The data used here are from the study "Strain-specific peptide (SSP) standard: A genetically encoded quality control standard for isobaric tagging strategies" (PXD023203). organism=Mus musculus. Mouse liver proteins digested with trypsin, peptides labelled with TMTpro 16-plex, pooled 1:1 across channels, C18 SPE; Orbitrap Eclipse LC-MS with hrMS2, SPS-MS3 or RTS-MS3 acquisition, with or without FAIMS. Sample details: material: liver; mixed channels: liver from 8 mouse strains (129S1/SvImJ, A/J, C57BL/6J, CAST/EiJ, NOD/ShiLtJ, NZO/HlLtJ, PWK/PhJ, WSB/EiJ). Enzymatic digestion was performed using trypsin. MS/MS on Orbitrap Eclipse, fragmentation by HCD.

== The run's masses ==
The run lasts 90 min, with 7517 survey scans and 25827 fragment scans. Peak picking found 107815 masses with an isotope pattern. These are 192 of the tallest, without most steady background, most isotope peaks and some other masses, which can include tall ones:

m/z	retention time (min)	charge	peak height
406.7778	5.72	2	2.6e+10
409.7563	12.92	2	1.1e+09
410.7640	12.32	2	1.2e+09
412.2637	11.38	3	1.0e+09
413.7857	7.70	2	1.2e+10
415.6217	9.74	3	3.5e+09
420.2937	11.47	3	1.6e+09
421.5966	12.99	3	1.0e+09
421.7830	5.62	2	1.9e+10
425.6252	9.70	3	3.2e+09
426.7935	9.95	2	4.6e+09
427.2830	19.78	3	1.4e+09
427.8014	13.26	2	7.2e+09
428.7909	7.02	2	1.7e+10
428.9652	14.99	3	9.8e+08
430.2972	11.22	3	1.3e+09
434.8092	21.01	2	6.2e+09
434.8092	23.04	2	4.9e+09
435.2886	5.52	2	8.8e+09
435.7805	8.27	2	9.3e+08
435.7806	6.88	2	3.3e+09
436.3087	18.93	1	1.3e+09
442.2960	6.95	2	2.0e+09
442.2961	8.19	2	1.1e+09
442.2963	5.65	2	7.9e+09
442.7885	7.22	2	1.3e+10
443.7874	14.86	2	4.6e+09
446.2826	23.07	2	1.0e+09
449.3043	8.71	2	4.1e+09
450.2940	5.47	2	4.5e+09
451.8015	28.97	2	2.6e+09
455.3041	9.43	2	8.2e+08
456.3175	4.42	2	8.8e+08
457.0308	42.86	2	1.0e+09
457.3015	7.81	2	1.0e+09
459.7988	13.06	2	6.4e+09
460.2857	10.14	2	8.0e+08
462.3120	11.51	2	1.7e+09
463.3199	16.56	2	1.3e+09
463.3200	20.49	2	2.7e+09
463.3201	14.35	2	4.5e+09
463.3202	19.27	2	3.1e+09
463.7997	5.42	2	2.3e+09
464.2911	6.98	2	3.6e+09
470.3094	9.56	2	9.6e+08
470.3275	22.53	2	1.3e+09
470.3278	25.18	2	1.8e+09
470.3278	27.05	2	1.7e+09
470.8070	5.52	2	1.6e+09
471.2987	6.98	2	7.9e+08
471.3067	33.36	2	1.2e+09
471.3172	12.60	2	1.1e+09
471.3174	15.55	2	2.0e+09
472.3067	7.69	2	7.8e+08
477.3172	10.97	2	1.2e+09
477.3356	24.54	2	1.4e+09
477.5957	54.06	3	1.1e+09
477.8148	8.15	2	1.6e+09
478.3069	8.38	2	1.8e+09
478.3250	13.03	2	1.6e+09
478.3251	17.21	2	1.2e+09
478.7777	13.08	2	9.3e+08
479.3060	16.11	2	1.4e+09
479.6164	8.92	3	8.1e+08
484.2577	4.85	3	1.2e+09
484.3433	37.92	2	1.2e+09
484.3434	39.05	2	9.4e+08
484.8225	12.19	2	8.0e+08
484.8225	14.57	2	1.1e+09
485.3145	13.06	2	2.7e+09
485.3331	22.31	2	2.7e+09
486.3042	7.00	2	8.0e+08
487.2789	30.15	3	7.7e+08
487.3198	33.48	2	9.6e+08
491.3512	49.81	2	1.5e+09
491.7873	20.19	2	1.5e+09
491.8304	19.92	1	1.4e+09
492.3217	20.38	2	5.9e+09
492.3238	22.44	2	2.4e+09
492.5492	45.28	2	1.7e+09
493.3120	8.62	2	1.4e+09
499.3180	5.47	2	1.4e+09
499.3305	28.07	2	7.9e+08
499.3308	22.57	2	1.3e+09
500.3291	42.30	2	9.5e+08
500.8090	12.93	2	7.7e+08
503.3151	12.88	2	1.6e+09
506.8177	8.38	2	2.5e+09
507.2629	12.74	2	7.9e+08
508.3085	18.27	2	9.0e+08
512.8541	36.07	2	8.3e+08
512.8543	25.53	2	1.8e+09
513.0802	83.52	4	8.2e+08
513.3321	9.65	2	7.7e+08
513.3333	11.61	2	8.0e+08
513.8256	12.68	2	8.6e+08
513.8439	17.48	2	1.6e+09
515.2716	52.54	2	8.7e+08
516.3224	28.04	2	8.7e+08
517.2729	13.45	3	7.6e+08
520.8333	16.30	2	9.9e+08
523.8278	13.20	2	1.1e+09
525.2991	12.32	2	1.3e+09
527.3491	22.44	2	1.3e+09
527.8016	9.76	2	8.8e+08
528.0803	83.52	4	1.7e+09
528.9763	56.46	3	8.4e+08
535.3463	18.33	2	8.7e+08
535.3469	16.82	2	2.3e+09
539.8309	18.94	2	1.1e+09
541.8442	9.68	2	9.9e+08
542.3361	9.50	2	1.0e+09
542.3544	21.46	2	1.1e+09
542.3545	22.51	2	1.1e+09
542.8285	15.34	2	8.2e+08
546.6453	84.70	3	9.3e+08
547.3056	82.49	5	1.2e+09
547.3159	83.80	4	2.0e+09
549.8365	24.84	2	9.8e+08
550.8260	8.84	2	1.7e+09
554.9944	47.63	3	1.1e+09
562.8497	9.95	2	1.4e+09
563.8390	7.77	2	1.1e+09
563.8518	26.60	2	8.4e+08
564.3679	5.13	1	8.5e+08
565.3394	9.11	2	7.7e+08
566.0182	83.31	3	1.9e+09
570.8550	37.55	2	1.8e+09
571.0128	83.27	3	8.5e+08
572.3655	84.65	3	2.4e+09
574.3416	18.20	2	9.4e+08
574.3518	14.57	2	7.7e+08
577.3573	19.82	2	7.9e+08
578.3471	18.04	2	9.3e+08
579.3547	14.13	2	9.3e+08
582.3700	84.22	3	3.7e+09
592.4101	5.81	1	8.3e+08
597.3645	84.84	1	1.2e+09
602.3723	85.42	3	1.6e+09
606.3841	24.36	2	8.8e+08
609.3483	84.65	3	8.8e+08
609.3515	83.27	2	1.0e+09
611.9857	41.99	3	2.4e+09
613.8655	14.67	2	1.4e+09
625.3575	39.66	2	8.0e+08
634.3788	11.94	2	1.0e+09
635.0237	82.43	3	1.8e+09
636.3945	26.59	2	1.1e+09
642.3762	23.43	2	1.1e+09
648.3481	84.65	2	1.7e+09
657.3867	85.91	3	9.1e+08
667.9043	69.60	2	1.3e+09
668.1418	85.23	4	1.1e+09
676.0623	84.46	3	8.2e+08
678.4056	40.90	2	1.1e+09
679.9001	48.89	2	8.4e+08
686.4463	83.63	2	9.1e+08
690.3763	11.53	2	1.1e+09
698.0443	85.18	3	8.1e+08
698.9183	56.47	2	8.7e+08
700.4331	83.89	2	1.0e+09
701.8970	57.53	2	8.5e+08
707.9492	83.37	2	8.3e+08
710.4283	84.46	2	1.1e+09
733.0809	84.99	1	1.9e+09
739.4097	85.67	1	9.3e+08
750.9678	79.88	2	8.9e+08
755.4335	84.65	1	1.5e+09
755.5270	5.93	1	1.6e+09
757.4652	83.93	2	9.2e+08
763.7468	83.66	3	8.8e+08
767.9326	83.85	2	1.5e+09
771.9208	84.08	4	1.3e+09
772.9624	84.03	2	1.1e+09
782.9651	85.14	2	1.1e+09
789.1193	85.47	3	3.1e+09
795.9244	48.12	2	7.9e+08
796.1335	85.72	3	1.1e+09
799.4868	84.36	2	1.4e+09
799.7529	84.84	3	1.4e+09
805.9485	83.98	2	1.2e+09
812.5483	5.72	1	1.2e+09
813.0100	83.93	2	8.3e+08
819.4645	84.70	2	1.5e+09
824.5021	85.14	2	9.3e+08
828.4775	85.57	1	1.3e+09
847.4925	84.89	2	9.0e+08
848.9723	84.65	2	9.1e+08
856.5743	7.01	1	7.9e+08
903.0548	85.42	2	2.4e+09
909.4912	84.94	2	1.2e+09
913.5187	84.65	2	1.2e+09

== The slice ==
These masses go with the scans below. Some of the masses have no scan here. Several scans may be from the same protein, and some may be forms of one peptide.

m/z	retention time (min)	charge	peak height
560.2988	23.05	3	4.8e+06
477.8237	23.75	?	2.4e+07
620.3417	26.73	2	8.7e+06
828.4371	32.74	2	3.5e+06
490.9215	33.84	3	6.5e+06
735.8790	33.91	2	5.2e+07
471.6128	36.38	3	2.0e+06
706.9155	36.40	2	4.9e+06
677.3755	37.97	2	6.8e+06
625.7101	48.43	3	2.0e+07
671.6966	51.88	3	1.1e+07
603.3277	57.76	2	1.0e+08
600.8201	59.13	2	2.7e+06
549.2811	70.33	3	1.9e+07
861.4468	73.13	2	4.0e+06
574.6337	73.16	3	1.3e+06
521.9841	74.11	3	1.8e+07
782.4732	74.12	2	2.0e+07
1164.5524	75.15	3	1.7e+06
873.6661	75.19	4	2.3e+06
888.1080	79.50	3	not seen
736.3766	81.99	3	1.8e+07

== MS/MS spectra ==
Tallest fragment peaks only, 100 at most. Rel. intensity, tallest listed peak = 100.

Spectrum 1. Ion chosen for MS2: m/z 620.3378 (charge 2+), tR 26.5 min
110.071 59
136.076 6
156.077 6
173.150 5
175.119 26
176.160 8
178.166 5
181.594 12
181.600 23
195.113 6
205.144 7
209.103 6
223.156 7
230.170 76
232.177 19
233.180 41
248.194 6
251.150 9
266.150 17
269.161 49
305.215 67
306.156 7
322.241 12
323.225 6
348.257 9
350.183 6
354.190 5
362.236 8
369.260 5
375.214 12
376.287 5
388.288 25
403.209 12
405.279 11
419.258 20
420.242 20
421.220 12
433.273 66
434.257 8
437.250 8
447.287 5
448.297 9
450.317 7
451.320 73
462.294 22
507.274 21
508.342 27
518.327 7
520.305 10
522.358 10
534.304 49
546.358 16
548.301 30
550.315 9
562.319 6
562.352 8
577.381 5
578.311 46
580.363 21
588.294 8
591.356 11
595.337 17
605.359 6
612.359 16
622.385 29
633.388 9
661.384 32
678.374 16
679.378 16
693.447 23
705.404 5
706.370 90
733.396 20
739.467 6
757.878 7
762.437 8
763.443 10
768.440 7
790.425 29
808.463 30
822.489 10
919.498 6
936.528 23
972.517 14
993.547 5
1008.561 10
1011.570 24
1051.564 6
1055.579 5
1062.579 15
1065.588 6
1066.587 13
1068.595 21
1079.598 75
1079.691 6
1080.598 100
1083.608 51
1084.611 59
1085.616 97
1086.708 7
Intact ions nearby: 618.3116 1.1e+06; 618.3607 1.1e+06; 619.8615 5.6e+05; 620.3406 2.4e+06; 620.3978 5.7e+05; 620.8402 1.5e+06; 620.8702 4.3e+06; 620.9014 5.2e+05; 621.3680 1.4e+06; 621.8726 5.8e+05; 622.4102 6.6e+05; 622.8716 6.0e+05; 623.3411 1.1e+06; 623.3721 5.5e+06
Call: (+304.21)-DSAQPPAHL
Confidence: likely, 65%
Not ruled out: n/a
Protein: Copper chaperone for superoxide dismutase (Ccs, Q9WU84), if the peptide is right
Matched peaks:
110.071 H immonium
251.150 y2-H2O
269.161 y2
305.215 whole tag
420.242 b1
437.250 y4
507.274 b2
534.304 y5
550.315 a3
578.311 b3
678.374 a4
706.370 b4
733.396 y7

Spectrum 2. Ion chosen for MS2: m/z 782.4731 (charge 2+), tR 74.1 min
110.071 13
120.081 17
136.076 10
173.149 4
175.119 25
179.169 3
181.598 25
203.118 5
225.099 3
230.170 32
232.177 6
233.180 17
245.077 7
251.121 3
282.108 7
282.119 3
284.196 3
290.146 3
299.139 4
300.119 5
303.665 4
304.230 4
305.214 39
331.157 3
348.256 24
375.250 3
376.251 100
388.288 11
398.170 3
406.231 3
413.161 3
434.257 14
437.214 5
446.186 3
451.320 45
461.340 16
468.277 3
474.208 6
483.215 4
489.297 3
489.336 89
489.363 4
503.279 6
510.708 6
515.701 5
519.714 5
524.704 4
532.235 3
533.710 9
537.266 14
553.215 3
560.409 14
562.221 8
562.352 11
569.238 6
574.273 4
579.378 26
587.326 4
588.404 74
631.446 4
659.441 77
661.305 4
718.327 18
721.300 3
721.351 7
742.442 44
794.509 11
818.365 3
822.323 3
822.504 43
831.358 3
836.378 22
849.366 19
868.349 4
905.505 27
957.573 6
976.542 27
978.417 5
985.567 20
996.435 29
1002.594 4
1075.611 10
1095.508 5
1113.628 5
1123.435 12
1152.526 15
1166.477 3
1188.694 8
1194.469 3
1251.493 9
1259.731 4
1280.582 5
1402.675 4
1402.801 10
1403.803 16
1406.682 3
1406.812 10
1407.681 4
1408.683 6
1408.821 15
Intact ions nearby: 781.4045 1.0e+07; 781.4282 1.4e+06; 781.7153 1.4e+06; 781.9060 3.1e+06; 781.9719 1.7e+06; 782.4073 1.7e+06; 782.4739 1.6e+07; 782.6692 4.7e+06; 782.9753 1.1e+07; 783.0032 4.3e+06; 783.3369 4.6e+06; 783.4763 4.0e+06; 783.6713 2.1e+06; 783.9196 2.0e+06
Call: (+304.21)-ALVAYYQK(+304.21)
Confidence: near certain, 99%
Not ruled out: n/a
Protein: Small ribosomal subunit protein uS9 (Rps16, P14131)
Matched peaks:
136.076 Y immonium
284.196 int LVA
305.214 whole tag
348.256 a1
376.251 b1
398.170 int AYY
451.320 y1
461.340 a2
489.336 b2
560.409 a3
562.352 y2-NH3
579.378 y2
588.404 b3
631.446 a4
659.441 b4
742.442 y3
794.509 a5
822.504 b5
905.505 y4
957.573 a6
976.542 y5
985.567 b6
1075.611 y6
1113.628 b7
1188.694 y7

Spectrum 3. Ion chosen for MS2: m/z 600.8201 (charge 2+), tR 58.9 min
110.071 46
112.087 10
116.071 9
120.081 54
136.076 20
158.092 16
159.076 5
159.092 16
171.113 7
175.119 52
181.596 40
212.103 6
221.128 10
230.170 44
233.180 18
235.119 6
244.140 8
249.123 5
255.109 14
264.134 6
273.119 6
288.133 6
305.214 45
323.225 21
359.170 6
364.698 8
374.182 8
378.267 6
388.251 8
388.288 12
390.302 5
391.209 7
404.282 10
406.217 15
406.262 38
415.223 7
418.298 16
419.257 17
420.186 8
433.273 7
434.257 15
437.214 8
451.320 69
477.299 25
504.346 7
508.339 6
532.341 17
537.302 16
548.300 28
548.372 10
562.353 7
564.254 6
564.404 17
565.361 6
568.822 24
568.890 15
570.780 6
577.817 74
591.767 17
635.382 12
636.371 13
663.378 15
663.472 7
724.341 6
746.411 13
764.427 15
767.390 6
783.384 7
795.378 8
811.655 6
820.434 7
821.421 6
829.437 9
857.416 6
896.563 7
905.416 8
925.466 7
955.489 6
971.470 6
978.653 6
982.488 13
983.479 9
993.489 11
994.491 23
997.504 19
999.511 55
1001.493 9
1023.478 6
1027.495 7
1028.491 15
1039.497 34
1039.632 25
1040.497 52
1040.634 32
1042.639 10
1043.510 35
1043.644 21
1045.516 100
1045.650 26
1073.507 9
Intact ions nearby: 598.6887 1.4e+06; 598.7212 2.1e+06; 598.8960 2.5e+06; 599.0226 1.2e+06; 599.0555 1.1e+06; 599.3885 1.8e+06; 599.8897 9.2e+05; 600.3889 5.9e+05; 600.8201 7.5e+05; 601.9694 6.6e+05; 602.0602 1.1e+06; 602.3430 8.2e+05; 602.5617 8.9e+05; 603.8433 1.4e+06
Call: (+304.21)-TAWTFS(+27.99)R
Confidence: very likely, 90%
Not ruled out: n/a
Protein: Lactoylglutathione lyase (Glo1, Q9CPU0)
Matched peaks:
112.087 R-NH3 immonium
120.081 F immonium
158.092 y1-NH3
159.092 W immonium
175.119 y1
273.119 y2-NH3
305.214 whole tag
378.267 a1
406.262 b1
420.186 y3-NH3
437.214 y3
477.299 b2
635.382 a3
663.378 b3
724.341 y5
746.411 b4-H2O
764.427 b4
795.378 y6

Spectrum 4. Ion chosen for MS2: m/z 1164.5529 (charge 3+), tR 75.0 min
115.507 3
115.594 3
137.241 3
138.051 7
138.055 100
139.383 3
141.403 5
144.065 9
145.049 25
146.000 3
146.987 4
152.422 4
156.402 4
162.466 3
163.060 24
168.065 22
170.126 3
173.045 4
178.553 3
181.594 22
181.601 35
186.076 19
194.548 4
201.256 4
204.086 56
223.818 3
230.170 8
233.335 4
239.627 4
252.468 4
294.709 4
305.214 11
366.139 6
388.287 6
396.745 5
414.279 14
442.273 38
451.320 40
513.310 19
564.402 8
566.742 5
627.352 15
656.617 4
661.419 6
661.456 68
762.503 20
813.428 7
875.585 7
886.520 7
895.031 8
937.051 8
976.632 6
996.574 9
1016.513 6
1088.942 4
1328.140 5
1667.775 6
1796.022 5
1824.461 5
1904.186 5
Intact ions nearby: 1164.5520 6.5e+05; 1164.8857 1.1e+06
Call: (+304.21)-HAN(+1702.58)WTLTPLK(+304.21)
Confidence: very likely, 90%
Not ruled out: n/a
Protein: Serum paraoxonase/arylesterase 1 (Pon1, P52430)
Matched peaks:
138.055 HexNAc fragment oxonium
144.065 HexNAc fragment oxonium
168.065 HexNAc-2H2O oxonium
186.076 HexNAc-H2O oxonium
204.086 HexNAc oxonium
305.214 whole tag
366.139 HexHexNAc oxonium
414.279 a1
442.273 b1
451.320 y1
513.310 b2
564.402 y2
627.352 b3
661.456 y3
762.503 y4
813.428 b4
875.585 y5
895.031 Y0++
976.632 y6
996.574 Y1++

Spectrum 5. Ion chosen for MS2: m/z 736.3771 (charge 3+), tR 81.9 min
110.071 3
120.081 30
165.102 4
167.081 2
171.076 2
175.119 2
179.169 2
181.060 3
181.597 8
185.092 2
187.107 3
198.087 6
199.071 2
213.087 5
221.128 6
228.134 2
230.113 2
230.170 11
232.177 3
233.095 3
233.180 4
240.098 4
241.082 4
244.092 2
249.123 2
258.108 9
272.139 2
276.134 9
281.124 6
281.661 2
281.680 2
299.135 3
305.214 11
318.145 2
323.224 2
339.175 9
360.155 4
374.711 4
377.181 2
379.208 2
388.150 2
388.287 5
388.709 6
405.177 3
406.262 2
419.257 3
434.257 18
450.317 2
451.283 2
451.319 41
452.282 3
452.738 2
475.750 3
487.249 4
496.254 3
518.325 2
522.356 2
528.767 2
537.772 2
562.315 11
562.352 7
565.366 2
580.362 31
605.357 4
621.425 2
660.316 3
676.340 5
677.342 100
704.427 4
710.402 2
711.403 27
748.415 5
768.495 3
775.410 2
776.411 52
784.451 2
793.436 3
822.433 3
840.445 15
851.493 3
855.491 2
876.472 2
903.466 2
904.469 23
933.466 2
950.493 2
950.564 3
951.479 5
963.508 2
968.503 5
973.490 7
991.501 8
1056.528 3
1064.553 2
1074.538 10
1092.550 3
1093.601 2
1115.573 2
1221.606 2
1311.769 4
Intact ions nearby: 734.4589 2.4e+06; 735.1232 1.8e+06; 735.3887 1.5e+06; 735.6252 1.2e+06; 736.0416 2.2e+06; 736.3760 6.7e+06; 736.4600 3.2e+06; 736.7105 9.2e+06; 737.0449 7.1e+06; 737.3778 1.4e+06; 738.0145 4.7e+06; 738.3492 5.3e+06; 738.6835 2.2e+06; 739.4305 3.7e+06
Call: (+304.21)-EQDVQSTFQEMEK(+304.21)
Confidence: near certain, 99%
Not ruled out: n/a
Protein: 3-oxoacyl-[acyl-carrier-protein] reductase (Cbr4, Q91VT4)
Matched peaks:
120.081 F immonium
221.128 int TF-CO
228.134 int VQ
230.113 int QE-CO
240.098 int QE-H2O
244.092 int QD
249.123 int TF
258.108 int QE
276.134 int FQ
281.680 y2-H2O++
305.214 whole tag
377.181 int TFQ
405.177 int FQE
406.262 a1
434.257 b1
451.319 y1
475.750 y5-H2O++
562.315 b2
562.352 y2-H2O
580.362 y2
660.316 b3-NH3
677.342 b3
711.403 y3
748.415 a4
776.411 b4
822.433 y4-H2O
840.445 y4
876.472 a5
904.469 b5
950.493 y5-H2O
951.479 y5-NH3
963.508 a6
968.503 y5
973.490 b6-H2O
991.501 b6
1064.553 a7
1074.538 b7-H2O
1092.550 b7
1115.573 y6
1221.606 b8-H2O

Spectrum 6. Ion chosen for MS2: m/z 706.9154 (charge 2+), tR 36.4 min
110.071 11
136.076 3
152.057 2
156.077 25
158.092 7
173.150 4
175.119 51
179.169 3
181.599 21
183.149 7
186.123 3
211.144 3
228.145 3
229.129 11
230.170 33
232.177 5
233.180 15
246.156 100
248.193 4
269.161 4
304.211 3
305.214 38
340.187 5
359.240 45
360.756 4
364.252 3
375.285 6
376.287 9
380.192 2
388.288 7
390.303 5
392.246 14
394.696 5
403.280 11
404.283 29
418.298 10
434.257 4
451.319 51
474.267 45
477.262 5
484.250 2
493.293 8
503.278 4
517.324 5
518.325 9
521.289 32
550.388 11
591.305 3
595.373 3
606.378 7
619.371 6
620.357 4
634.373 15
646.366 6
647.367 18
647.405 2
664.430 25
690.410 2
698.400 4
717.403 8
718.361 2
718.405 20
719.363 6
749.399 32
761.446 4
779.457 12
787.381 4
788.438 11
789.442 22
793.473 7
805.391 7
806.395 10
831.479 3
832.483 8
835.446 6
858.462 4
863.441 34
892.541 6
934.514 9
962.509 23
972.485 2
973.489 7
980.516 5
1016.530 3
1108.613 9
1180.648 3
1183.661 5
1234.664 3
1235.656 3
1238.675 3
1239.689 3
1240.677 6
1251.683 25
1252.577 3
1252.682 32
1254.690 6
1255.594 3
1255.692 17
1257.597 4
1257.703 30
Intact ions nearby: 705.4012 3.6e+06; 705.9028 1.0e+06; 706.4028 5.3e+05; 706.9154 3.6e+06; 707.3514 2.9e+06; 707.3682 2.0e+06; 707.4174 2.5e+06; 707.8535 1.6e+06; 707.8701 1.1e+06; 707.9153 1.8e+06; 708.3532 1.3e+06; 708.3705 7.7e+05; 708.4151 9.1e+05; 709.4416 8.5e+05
Call: (+304.21)-SEIDNVK(+304.21)
Confidence: near certain, 99%
Not ruled out: n/a
Protein: Keratin, type II cytoskeletal 1 (KRT1, P04264, Homo sapiens) (or a close relative), a common contaminant
Matched peaks:
305.214 whole tag
364.252 a1
392.246 b1
451.319 y1
493.293 a2
503.278 b2-H2O
521.289 b2
550.388 y2
606.378 a3
634.373 b3
647.405 y3-NH3
664.430 y3
698.400 precursor-NH3++
749.399 b4
761.446 y4-H2O
779.457 y4
835.446 a5
863.441 b5
892.541 y5
934.514 a6
962.509 b6

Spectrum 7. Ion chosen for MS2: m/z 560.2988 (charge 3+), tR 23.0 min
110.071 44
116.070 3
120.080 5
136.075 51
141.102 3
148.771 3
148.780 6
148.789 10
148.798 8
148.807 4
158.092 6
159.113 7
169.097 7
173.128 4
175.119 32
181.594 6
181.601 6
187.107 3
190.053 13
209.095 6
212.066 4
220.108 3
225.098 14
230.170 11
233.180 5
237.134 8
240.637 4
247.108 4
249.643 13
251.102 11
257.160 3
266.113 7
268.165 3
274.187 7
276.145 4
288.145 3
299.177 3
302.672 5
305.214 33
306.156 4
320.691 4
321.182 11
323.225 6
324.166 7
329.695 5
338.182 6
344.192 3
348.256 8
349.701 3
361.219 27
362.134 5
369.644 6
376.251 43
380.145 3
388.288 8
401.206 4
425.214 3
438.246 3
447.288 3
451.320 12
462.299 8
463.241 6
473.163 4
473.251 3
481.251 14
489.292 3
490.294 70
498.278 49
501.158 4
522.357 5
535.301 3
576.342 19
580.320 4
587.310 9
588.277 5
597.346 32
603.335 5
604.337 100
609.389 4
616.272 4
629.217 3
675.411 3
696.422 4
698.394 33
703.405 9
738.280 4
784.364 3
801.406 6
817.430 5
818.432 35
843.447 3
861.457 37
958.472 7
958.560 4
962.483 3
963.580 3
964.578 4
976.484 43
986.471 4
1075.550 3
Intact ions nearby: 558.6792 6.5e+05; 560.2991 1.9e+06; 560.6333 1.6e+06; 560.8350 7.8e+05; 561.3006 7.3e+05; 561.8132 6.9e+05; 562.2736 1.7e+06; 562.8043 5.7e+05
Call: (+304.21)-ANNVDYTVHSVR
Confidence: near certain, 99%
Not ruled out: n/a
Protein: Tripeptidyl-peptidase 2 (Tpp2, Q64514)
Matched peaks:
110.071 H immonium
136.075 Y immonium
158.092 y1-NH3
159.113 int SV-CO
169.097 int SV-H2O
175.119 y1
187.107 int SV
225.098 int HS
237.134 int VH
240.637 y4-H2O++
249.643 y4++
257.160 y2-NH3
274.187 y2
299.177 y5++
305.214 whole tag
306.156 int VHS-H2O
324.166 int VHS
338.182 int TVH
344.192 y3-NH3
348.256 a1
349.701 y6++
361.219 y3
362.134 int DYT-H2O
376.251 b1
380.145 int DYT
425.214 int TVHS
462.299 a2
481.251 y4-NH3
490.294 b2
498.278 y4
576.342 a3
580.320 y5-NH3
587.310 b3-NH3
597.346 y5
604.337 b3
675.411 a4
698.394 y6
703.405 b4
801.406 b5-NH3
818.432 b5
843.447 y7-H2O
861.457 y7
958.472 y8-H2O
976.484 y8
1075.550 y9

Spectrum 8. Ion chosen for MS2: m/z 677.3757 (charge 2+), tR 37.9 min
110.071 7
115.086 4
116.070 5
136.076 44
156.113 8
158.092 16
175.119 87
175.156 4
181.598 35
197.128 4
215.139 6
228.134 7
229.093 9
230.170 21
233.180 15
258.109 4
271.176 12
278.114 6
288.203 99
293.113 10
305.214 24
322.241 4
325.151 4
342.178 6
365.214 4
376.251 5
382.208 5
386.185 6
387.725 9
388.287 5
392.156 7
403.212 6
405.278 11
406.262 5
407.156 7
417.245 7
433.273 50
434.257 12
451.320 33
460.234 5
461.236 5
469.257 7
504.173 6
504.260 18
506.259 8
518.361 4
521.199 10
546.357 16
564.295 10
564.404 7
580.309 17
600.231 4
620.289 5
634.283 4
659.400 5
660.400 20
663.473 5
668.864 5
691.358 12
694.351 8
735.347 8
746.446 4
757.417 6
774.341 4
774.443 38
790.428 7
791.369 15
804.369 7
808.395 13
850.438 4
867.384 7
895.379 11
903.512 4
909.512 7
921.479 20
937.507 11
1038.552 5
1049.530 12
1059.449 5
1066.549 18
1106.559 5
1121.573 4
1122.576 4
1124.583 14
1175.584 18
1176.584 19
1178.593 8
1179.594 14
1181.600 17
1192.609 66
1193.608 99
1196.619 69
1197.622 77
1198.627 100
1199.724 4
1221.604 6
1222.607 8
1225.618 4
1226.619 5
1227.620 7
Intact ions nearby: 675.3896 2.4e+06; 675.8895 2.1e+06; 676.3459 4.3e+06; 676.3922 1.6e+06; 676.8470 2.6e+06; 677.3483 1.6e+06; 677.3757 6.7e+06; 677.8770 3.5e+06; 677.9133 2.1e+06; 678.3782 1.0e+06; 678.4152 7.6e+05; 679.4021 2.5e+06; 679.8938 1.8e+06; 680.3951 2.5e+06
Call: (+304.21)-QLNNYEIR
Confidence: near certain, 99%
Not ruled out: n/a
Protein: APOBEC1 complementation factor (A1cf, Q5YD48)
Matched peaks:
136.076 Y immonium
158.092 y1-NH3
175.119 y1
271.176 y2-NH3
288.203 y2
305.214 whole tag
342.178 int LNN
392.156 int NNY
405.278 a1
407.156 int NYE
417.245 y3
433.273 b1
518.361 a2
521.199 int NNYE
546.357 b2
580.309 y4
660.400 b3
668.864 precursor-NH3++
694.351 y5
746.446 a4
757.417 b4-NH3
774.443 b4
791.369 y6-NH3
808.395 y6
909.512 a5
921.479 y7
937.507 b5
1038.552 a6
1049.530 b6-NH3
1066.549 b6

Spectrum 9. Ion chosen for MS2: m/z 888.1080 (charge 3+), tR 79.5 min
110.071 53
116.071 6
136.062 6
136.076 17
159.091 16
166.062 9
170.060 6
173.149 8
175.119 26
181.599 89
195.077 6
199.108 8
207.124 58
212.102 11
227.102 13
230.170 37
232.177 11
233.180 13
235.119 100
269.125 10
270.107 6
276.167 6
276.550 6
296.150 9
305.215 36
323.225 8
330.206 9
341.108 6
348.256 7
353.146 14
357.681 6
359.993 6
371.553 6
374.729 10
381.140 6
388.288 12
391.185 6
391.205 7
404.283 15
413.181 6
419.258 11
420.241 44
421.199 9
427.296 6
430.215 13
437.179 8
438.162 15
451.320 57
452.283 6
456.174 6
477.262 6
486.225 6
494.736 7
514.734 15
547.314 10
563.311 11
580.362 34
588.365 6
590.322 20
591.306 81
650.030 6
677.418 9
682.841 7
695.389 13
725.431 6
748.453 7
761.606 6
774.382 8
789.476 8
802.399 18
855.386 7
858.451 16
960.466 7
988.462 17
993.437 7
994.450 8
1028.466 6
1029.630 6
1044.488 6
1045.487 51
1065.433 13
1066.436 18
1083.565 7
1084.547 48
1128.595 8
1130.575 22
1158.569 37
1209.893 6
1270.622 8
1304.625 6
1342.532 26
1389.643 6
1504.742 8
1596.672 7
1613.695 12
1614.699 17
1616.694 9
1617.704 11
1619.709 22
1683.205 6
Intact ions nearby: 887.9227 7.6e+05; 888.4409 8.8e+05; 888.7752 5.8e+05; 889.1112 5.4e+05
Call: (+304.21)-N(+0.98)GNPNGEGLPHWPEYDEK(+304.21)
Confidence: very likely, 95%
Not ruled out: n/a
Protein: Carboxylic ester hydrolase (Ces1b, D3Z5G7)
Matched peaks:
110.071 H immonium
136.076 Y immonium
159.091 W immonium
269.125 int GNP
305.215 whole tag
413.181 int WPE
420.241 b1
421.199 int PHW
451.320 y1
477.262 b2
563.311 a3
580.362 y2
591.306 b3
695.389 y3
802.399 b5
858.451 y4
960.466 a7
988.462 b7
1028.466 b8-NH3
1045.487 b8
1084.547 y6
1130.575 a9
1158.569 b9
1270.622 y7
1504.742 y9

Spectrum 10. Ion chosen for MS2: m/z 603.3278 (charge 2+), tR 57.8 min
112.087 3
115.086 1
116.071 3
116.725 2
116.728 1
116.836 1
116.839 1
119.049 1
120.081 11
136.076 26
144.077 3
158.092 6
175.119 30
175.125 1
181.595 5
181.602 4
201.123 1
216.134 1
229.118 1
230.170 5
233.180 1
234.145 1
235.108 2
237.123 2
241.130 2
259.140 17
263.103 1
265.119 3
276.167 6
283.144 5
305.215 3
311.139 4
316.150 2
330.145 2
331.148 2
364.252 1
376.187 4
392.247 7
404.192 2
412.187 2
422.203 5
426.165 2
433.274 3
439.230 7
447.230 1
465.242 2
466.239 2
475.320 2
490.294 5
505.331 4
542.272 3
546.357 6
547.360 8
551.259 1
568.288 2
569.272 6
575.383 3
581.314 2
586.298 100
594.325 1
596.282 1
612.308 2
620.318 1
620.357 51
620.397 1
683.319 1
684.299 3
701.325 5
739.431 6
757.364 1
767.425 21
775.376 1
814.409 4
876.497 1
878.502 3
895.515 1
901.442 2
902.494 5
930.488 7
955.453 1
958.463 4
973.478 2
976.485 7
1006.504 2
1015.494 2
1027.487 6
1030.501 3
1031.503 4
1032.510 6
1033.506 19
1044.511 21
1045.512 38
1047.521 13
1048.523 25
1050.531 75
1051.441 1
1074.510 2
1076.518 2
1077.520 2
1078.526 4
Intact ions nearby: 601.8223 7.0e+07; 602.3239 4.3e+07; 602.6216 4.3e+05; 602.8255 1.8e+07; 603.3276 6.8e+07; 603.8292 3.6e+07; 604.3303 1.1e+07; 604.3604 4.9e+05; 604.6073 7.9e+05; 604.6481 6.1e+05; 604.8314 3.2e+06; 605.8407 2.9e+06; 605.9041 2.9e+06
Call: (+304.21)-SLDFYTR
Confidence: near certain, 99%
Not ruled out: n/a
Protein: Lactoylglutathione lyase (Glo1, Q9CPU0)
Matched peaks:
112.087 R-NH3 immonium
120.081 F immonium
136.076 Y immonium
158.092 y1-NH3
175.119 y1
201.123 int LD-CO
229.118 int LD
235.108 int DF-CO
237.123 int YT-CO
259.140 y2-NH3
263.103 int DF
265.119 int YT
276.167 y2
283.144 int FY-CO
305.215 whole tag
311.139 int FY
364.252 a1
376.187 int LDF
392.247 b1
412.187 int FYT
422.203 y3-NH3
426.165 int DFY
439.230 y3
505.331 b2
568.288 y4-H2O
569.272 y4-NH3
586.298 y4
594.325 precursor-H2O++
620.357 b3
683.319 y5-H2O
684.299 y5-NH3
701.325 y5
739.431 a4
767.425 b4
814.409 y6
902.494 a5
930.488 b5

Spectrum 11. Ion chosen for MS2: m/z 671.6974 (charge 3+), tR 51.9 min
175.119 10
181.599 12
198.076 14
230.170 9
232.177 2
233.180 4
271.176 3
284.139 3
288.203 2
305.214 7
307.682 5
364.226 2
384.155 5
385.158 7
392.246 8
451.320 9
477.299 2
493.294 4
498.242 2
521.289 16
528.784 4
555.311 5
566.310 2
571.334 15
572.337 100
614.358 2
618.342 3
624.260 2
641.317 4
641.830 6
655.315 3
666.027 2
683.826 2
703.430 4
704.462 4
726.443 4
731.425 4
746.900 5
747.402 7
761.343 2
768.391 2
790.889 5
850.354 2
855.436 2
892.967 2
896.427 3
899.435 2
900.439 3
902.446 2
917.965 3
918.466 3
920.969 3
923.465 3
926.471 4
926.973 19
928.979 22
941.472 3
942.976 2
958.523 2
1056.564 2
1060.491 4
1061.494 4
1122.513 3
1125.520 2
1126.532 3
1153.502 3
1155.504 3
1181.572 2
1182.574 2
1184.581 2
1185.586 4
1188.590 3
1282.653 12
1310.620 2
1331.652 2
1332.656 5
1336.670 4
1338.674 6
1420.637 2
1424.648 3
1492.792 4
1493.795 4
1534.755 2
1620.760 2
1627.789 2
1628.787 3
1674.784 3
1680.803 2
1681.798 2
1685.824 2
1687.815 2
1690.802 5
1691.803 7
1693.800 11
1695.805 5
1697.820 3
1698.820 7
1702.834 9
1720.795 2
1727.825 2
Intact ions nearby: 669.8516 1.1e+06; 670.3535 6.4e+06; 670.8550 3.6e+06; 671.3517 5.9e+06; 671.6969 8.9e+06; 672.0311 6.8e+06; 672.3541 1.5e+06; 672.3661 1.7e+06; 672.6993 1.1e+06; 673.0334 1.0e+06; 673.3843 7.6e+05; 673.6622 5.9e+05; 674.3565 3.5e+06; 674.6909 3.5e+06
Call: unassigned

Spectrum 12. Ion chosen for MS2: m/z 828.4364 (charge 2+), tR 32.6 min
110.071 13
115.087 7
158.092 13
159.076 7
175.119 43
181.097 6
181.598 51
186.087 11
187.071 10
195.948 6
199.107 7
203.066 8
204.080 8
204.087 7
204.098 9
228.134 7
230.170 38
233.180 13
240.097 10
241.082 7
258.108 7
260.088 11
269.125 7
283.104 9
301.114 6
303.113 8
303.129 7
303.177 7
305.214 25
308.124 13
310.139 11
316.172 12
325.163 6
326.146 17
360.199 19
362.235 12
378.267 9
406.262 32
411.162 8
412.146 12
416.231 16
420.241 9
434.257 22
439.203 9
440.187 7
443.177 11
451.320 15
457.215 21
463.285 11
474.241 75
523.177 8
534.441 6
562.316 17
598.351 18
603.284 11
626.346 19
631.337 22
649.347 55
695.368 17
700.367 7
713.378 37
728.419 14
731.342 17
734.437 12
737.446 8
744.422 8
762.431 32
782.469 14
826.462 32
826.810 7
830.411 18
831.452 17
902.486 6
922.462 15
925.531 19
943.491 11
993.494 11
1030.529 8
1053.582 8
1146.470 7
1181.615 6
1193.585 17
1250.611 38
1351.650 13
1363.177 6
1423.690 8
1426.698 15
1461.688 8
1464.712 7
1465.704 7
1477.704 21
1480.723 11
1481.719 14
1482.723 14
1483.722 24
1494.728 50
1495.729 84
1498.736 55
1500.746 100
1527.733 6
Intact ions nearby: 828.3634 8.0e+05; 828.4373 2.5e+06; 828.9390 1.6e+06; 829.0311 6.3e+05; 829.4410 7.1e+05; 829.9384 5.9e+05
Call: (+304.21)-TGYSLVQENGQR
Confidence: near certain, 99%
Not ruled out: n/a
Protein: APOBEC1 complementation factor (A1cf, Q5YD48)
Matched peaks:
158.092 y1-NH3
175.119 y1
283.104 int ENG-H2O
301.114 int ENG
303.177 y2
305.214 whole tag
308.124 int GYS
360.199 y3
378.267 a1
406.262 b1
457.215 y4-NH3
463.285 b2
474.241 y4
598.351 a3
603.284 y5
626.346 b3
695.368 b4-H2O
713.378 b4
731.342 y6
826.462 b5
830.411 y7
925.531 b6
943.491 y8
1030.529 y9
1053.582 b7
1193.585 y10
1250.611 y11

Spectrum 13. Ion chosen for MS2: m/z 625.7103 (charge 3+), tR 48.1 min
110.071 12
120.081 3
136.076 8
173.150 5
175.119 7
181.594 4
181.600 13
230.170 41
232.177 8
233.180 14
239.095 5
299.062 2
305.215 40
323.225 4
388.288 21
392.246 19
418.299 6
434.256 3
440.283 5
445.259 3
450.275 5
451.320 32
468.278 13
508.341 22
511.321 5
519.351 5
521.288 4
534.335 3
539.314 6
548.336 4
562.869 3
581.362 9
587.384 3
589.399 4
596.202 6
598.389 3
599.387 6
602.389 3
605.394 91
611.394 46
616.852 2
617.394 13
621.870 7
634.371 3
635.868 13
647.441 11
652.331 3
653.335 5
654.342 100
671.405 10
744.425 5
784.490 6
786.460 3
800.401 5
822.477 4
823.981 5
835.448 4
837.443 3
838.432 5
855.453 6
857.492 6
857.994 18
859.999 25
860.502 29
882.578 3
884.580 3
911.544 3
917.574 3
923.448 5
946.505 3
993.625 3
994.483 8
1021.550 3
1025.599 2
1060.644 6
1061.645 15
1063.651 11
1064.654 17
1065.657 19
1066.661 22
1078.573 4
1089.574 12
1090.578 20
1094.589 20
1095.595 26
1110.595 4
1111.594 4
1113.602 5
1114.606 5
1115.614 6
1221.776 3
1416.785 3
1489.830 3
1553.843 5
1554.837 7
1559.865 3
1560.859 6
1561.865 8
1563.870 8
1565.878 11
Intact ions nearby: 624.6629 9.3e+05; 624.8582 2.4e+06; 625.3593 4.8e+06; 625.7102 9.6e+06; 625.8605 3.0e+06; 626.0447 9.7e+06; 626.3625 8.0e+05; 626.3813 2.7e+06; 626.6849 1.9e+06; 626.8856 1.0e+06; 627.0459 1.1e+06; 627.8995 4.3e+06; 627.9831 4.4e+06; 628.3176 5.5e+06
Call: (+304.21)-SFDPSK(+304.21)PGK(+304.21)
Confidence: near certain, 99%
Not ruled out: n/a
Protein: Serum paraoxonase/arylesterase 1 (Pon1, P52430)
Matched peaks:
120.081 F immonium
305.215 whole tag
392.246 b1
451.320 y1
508.341 y2
511.321 a2
519.351 y4++
539.314 b2
562.869 y5++
587.384 y3-H2O
599.387 int PSK(+304.21)-H2O
602.389 y6-H2O++
605.394 y3
611.394 y6++
617.394 int PSK(+304.21)
635.868 b6++
654.342 b3
838.432 b5
1221.776 y6

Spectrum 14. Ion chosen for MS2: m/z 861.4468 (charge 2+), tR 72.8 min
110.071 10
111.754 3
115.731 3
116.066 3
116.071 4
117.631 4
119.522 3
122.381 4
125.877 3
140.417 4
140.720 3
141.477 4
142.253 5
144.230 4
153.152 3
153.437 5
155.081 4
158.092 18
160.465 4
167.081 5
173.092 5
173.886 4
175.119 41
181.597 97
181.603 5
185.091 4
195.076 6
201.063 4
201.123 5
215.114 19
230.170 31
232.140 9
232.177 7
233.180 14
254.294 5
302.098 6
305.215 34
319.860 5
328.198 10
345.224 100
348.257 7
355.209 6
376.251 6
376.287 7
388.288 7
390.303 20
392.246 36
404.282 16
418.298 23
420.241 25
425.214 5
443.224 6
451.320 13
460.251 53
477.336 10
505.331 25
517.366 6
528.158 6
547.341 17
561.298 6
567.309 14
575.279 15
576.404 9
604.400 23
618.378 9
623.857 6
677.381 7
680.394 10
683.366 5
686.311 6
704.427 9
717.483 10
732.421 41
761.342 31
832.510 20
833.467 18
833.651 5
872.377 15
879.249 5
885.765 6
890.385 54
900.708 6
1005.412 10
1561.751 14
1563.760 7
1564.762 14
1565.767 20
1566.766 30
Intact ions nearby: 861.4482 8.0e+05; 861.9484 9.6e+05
Call: (+304.21)-SLVIDEGEDDLGR
Confidence: near certain, 99%
Not ruled out: n/a
Protein: Copper chaperone for superoxide dismutase (Ccs, Q9WU84)
Matched peaks:
158.092 y1-NH3
175.119 y1
215.114 y2-NH3
232.140 y2
302.098 int DEG
305.215 whole tag
328.198 y3-NH3
345.224 y3
392.246 b1
443.224 y4-NH3
460.251 y4
477.336 a2
505.331 b2
575.279 y5
576.404 a3
604.400 b3
686.311 y6-H2O
717.483 b4
761.342 y7
832.510 b5
872.377 y8-H2O
890.385 y8
1005.412 y9

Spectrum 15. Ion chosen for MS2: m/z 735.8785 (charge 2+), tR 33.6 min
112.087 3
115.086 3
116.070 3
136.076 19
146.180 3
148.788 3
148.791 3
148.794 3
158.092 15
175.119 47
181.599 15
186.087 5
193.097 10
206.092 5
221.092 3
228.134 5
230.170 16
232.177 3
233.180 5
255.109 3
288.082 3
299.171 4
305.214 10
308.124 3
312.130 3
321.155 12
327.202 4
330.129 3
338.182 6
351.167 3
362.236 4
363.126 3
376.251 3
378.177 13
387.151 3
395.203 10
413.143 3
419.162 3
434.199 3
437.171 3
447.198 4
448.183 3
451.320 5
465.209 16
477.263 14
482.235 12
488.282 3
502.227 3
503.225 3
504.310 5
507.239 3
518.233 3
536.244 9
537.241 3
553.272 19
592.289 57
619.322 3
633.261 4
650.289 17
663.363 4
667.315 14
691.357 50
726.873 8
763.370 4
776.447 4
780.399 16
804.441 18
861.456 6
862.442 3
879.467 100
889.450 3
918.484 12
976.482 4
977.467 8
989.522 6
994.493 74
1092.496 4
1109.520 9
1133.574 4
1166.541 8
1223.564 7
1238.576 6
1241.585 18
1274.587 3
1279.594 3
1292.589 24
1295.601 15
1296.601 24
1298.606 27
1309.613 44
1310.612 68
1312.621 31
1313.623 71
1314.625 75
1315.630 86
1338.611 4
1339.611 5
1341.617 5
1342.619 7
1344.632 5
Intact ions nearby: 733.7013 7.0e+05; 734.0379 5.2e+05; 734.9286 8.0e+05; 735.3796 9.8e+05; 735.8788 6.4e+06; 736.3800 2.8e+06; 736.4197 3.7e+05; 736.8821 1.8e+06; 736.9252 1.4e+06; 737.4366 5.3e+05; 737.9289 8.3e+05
Call: (+304.21)-GDDVINASGYR
Confidence: near certain, 99%
Not ruled out: n/a
Protein: Acyl-coenzyme A synthetase ACSM1, mitochondrial (Acsm1, Q91VA0)
Matched peaks:
112.087 R-NH3 immonium
136.076 Y immonium
158.092 y1-NH3
175.119 y1
186.087 int NA
193.097 int GY-CO
221.092 int GY
228.134 int IN
299.171 int INA
305.214 whole tag
308.124 int SGY
321.155 y2-NH3
327.202 int VIN
330.129 int DDV
338.182 y2
362.236 b1
378.177 y3-NH3
395.203 y3
465.209 y4-NH3
477.263 b2
482.235 y4
536.244 y5-NH3
553.272 y5
592.289 b3
650.289 y6-NH3
663.363 a4
667.315 y6
691.357 b4
726.873 precursor-H2O++
763.370 y7-NH3
776.447 a5
780.399 y7
804.441 b5
861.456 y8-H2O
862.442 y8-NH3
879.467 y8
918.484 b6
976.482 y9-H2O
977.467 y9-NH3
989.522 b7
994.493 y9
1092.496 y10-NH3
1109.520 y10
1133.574 b9

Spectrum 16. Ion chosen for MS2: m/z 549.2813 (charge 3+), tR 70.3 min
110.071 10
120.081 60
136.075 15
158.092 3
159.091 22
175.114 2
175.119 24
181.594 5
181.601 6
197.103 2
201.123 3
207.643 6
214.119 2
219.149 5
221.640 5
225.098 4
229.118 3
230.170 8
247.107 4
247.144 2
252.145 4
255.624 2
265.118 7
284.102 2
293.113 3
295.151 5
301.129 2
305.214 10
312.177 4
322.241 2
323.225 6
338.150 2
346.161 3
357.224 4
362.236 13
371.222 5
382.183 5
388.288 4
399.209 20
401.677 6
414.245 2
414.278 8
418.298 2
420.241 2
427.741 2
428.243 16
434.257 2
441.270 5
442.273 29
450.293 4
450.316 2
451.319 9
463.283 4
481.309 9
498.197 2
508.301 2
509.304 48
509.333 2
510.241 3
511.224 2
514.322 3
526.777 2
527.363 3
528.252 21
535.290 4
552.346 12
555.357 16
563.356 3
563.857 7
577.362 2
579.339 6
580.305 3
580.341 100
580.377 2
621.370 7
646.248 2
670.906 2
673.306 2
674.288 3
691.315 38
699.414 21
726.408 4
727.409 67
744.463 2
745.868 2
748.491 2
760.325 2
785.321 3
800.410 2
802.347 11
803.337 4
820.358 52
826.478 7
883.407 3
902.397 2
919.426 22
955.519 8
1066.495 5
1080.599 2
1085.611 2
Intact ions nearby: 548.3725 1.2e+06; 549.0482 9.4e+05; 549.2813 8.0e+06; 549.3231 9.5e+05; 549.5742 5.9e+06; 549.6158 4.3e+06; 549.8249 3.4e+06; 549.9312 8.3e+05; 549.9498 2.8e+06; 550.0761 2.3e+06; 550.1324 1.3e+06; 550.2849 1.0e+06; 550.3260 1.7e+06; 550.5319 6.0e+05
Call: (+304.21)-GFAFVEYESHR
Confidence: near certain, 99%
Not ruled out: n/a
Protein: APOBEC1 complementation factor (A1cf, Q5YD48) (or a close relative)
Matched peaks:
110.071 H immonium
120.081 F immonium
136.075 Y immonium
158.092 y1-NH3
175.119 y1
197.103 int SH-CO
201.123 int VE-CO
219.149 int FV-CO
225.098 int SH
229.118 int VE
247.144 int FV
255.624 y4-H2O++
265.118 int EY-CO
293.113 int EY
295.151 y2-NH3
305.214 whole tag
312.177 y2
346.161 y5++
362.236 b1
382.183 y3-NH3
399.209 y3
401.677 y6-H2O++
481.309 a2
509.304 b2
510.241 y4-H2O
511.224 y4-NH3
528.252 y4
552.346 a3
580.341 b3
673.306 y5-H2O
674.288 y5-NH3
691.315 y5
699.414 a4
727.409 b4
802.347 y6-H2O
803.337 y6-NH3
820.358 y6
826.478 b5
902.397 y7-NH3
919.426 y7
955.519 b6
1066.495 y8

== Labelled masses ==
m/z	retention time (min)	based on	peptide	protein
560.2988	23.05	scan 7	(+304.21)-ANNVDYTVHSVR	Tpp2
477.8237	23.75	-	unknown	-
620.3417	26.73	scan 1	(+304.21)-DSAQPPAHL (uncertain)	Ccs, if the peptide is right
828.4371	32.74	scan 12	(+304.21)-TGYSLVQENGQR	A1cf
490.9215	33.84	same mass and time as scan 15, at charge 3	(+304.21)-GDDVINASGYR	Acsm1
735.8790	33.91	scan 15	(+304.21)-GDDVINASGYR	Acsm1
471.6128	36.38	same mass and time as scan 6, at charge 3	(+304.21)-SEIDNVK(+304.21)	KRT1 of Homo sapiens (or a close relative), a contaminant
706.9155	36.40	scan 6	(+304.21)-SEIDNVK(+304.21)	KRT1 of Homo sapiens (or a close relative), a contaminant
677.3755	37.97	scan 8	(+304.21)-QLNNYEIR	A1cf
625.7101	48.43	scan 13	(+304.21)-SFDPSK(+304.21)PGK(+304.21)	Pon1
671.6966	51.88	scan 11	unknown	-
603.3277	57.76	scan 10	(+304.21)-SLDFYTR	Glo1
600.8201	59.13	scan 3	(+304.21)-TAWTFS(+27.99)R	Glo1
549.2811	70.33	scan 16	(+304.21)-GFAFVEYESHR	A1cf (or a close relative)
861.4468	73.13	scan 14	(+304.21)-SLVIDEGEDDLGR	Ccs
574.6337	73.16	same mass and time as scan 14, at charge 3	(+304.21)-SLVIDEGEDDLGR	Ccs
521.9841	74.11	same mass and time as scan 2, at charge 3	(+304.21)-ALVAYYQK(+304.21)	Rps16
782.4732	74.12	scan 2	(+304.21)-ALVAYYQK(+304.21)	Rps16
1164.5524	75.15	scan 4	(+304.21)-HAN(+1702.58)WTLTPLK(+304.21)	Pon1
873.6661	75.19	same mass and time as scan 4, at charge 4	(+304.21)-HAN(+1702.58)WTLTPLK(+304.21)	Pon1
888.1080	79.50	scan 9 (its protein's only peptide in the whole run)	(+304.21)-N(+0.98)GNPNGEGLPHWPEYDEK(+304.21)	Ces1b (rests on one peptide)
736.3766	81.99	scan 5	(+304.21)-EQDVQSTFQEMEK(+304.21)	Cbr4

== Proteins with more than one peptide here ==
- Scans 3 and 10: 2 peptides of Lactoylglutathione lyase (Glo1, Q9CPU0). These scans cover residues 45-51 and 89-95 of its 184 residues.
- Scans 4 and 13: 2 peptides of Serum paraoxonase/arylesterase 1 (Pon1, P52430). These scans cover residues 76-84 and 251-260 of its 355 residues.
- Scans 8, 12 and 16: 3 peptides of APOBEC1 complementation factor (A1cf, Q5YD48). These scans cover residues 27-38, 115-122 and 180-190 of its 595 residues. 1 of the peptides could also come from a close relative.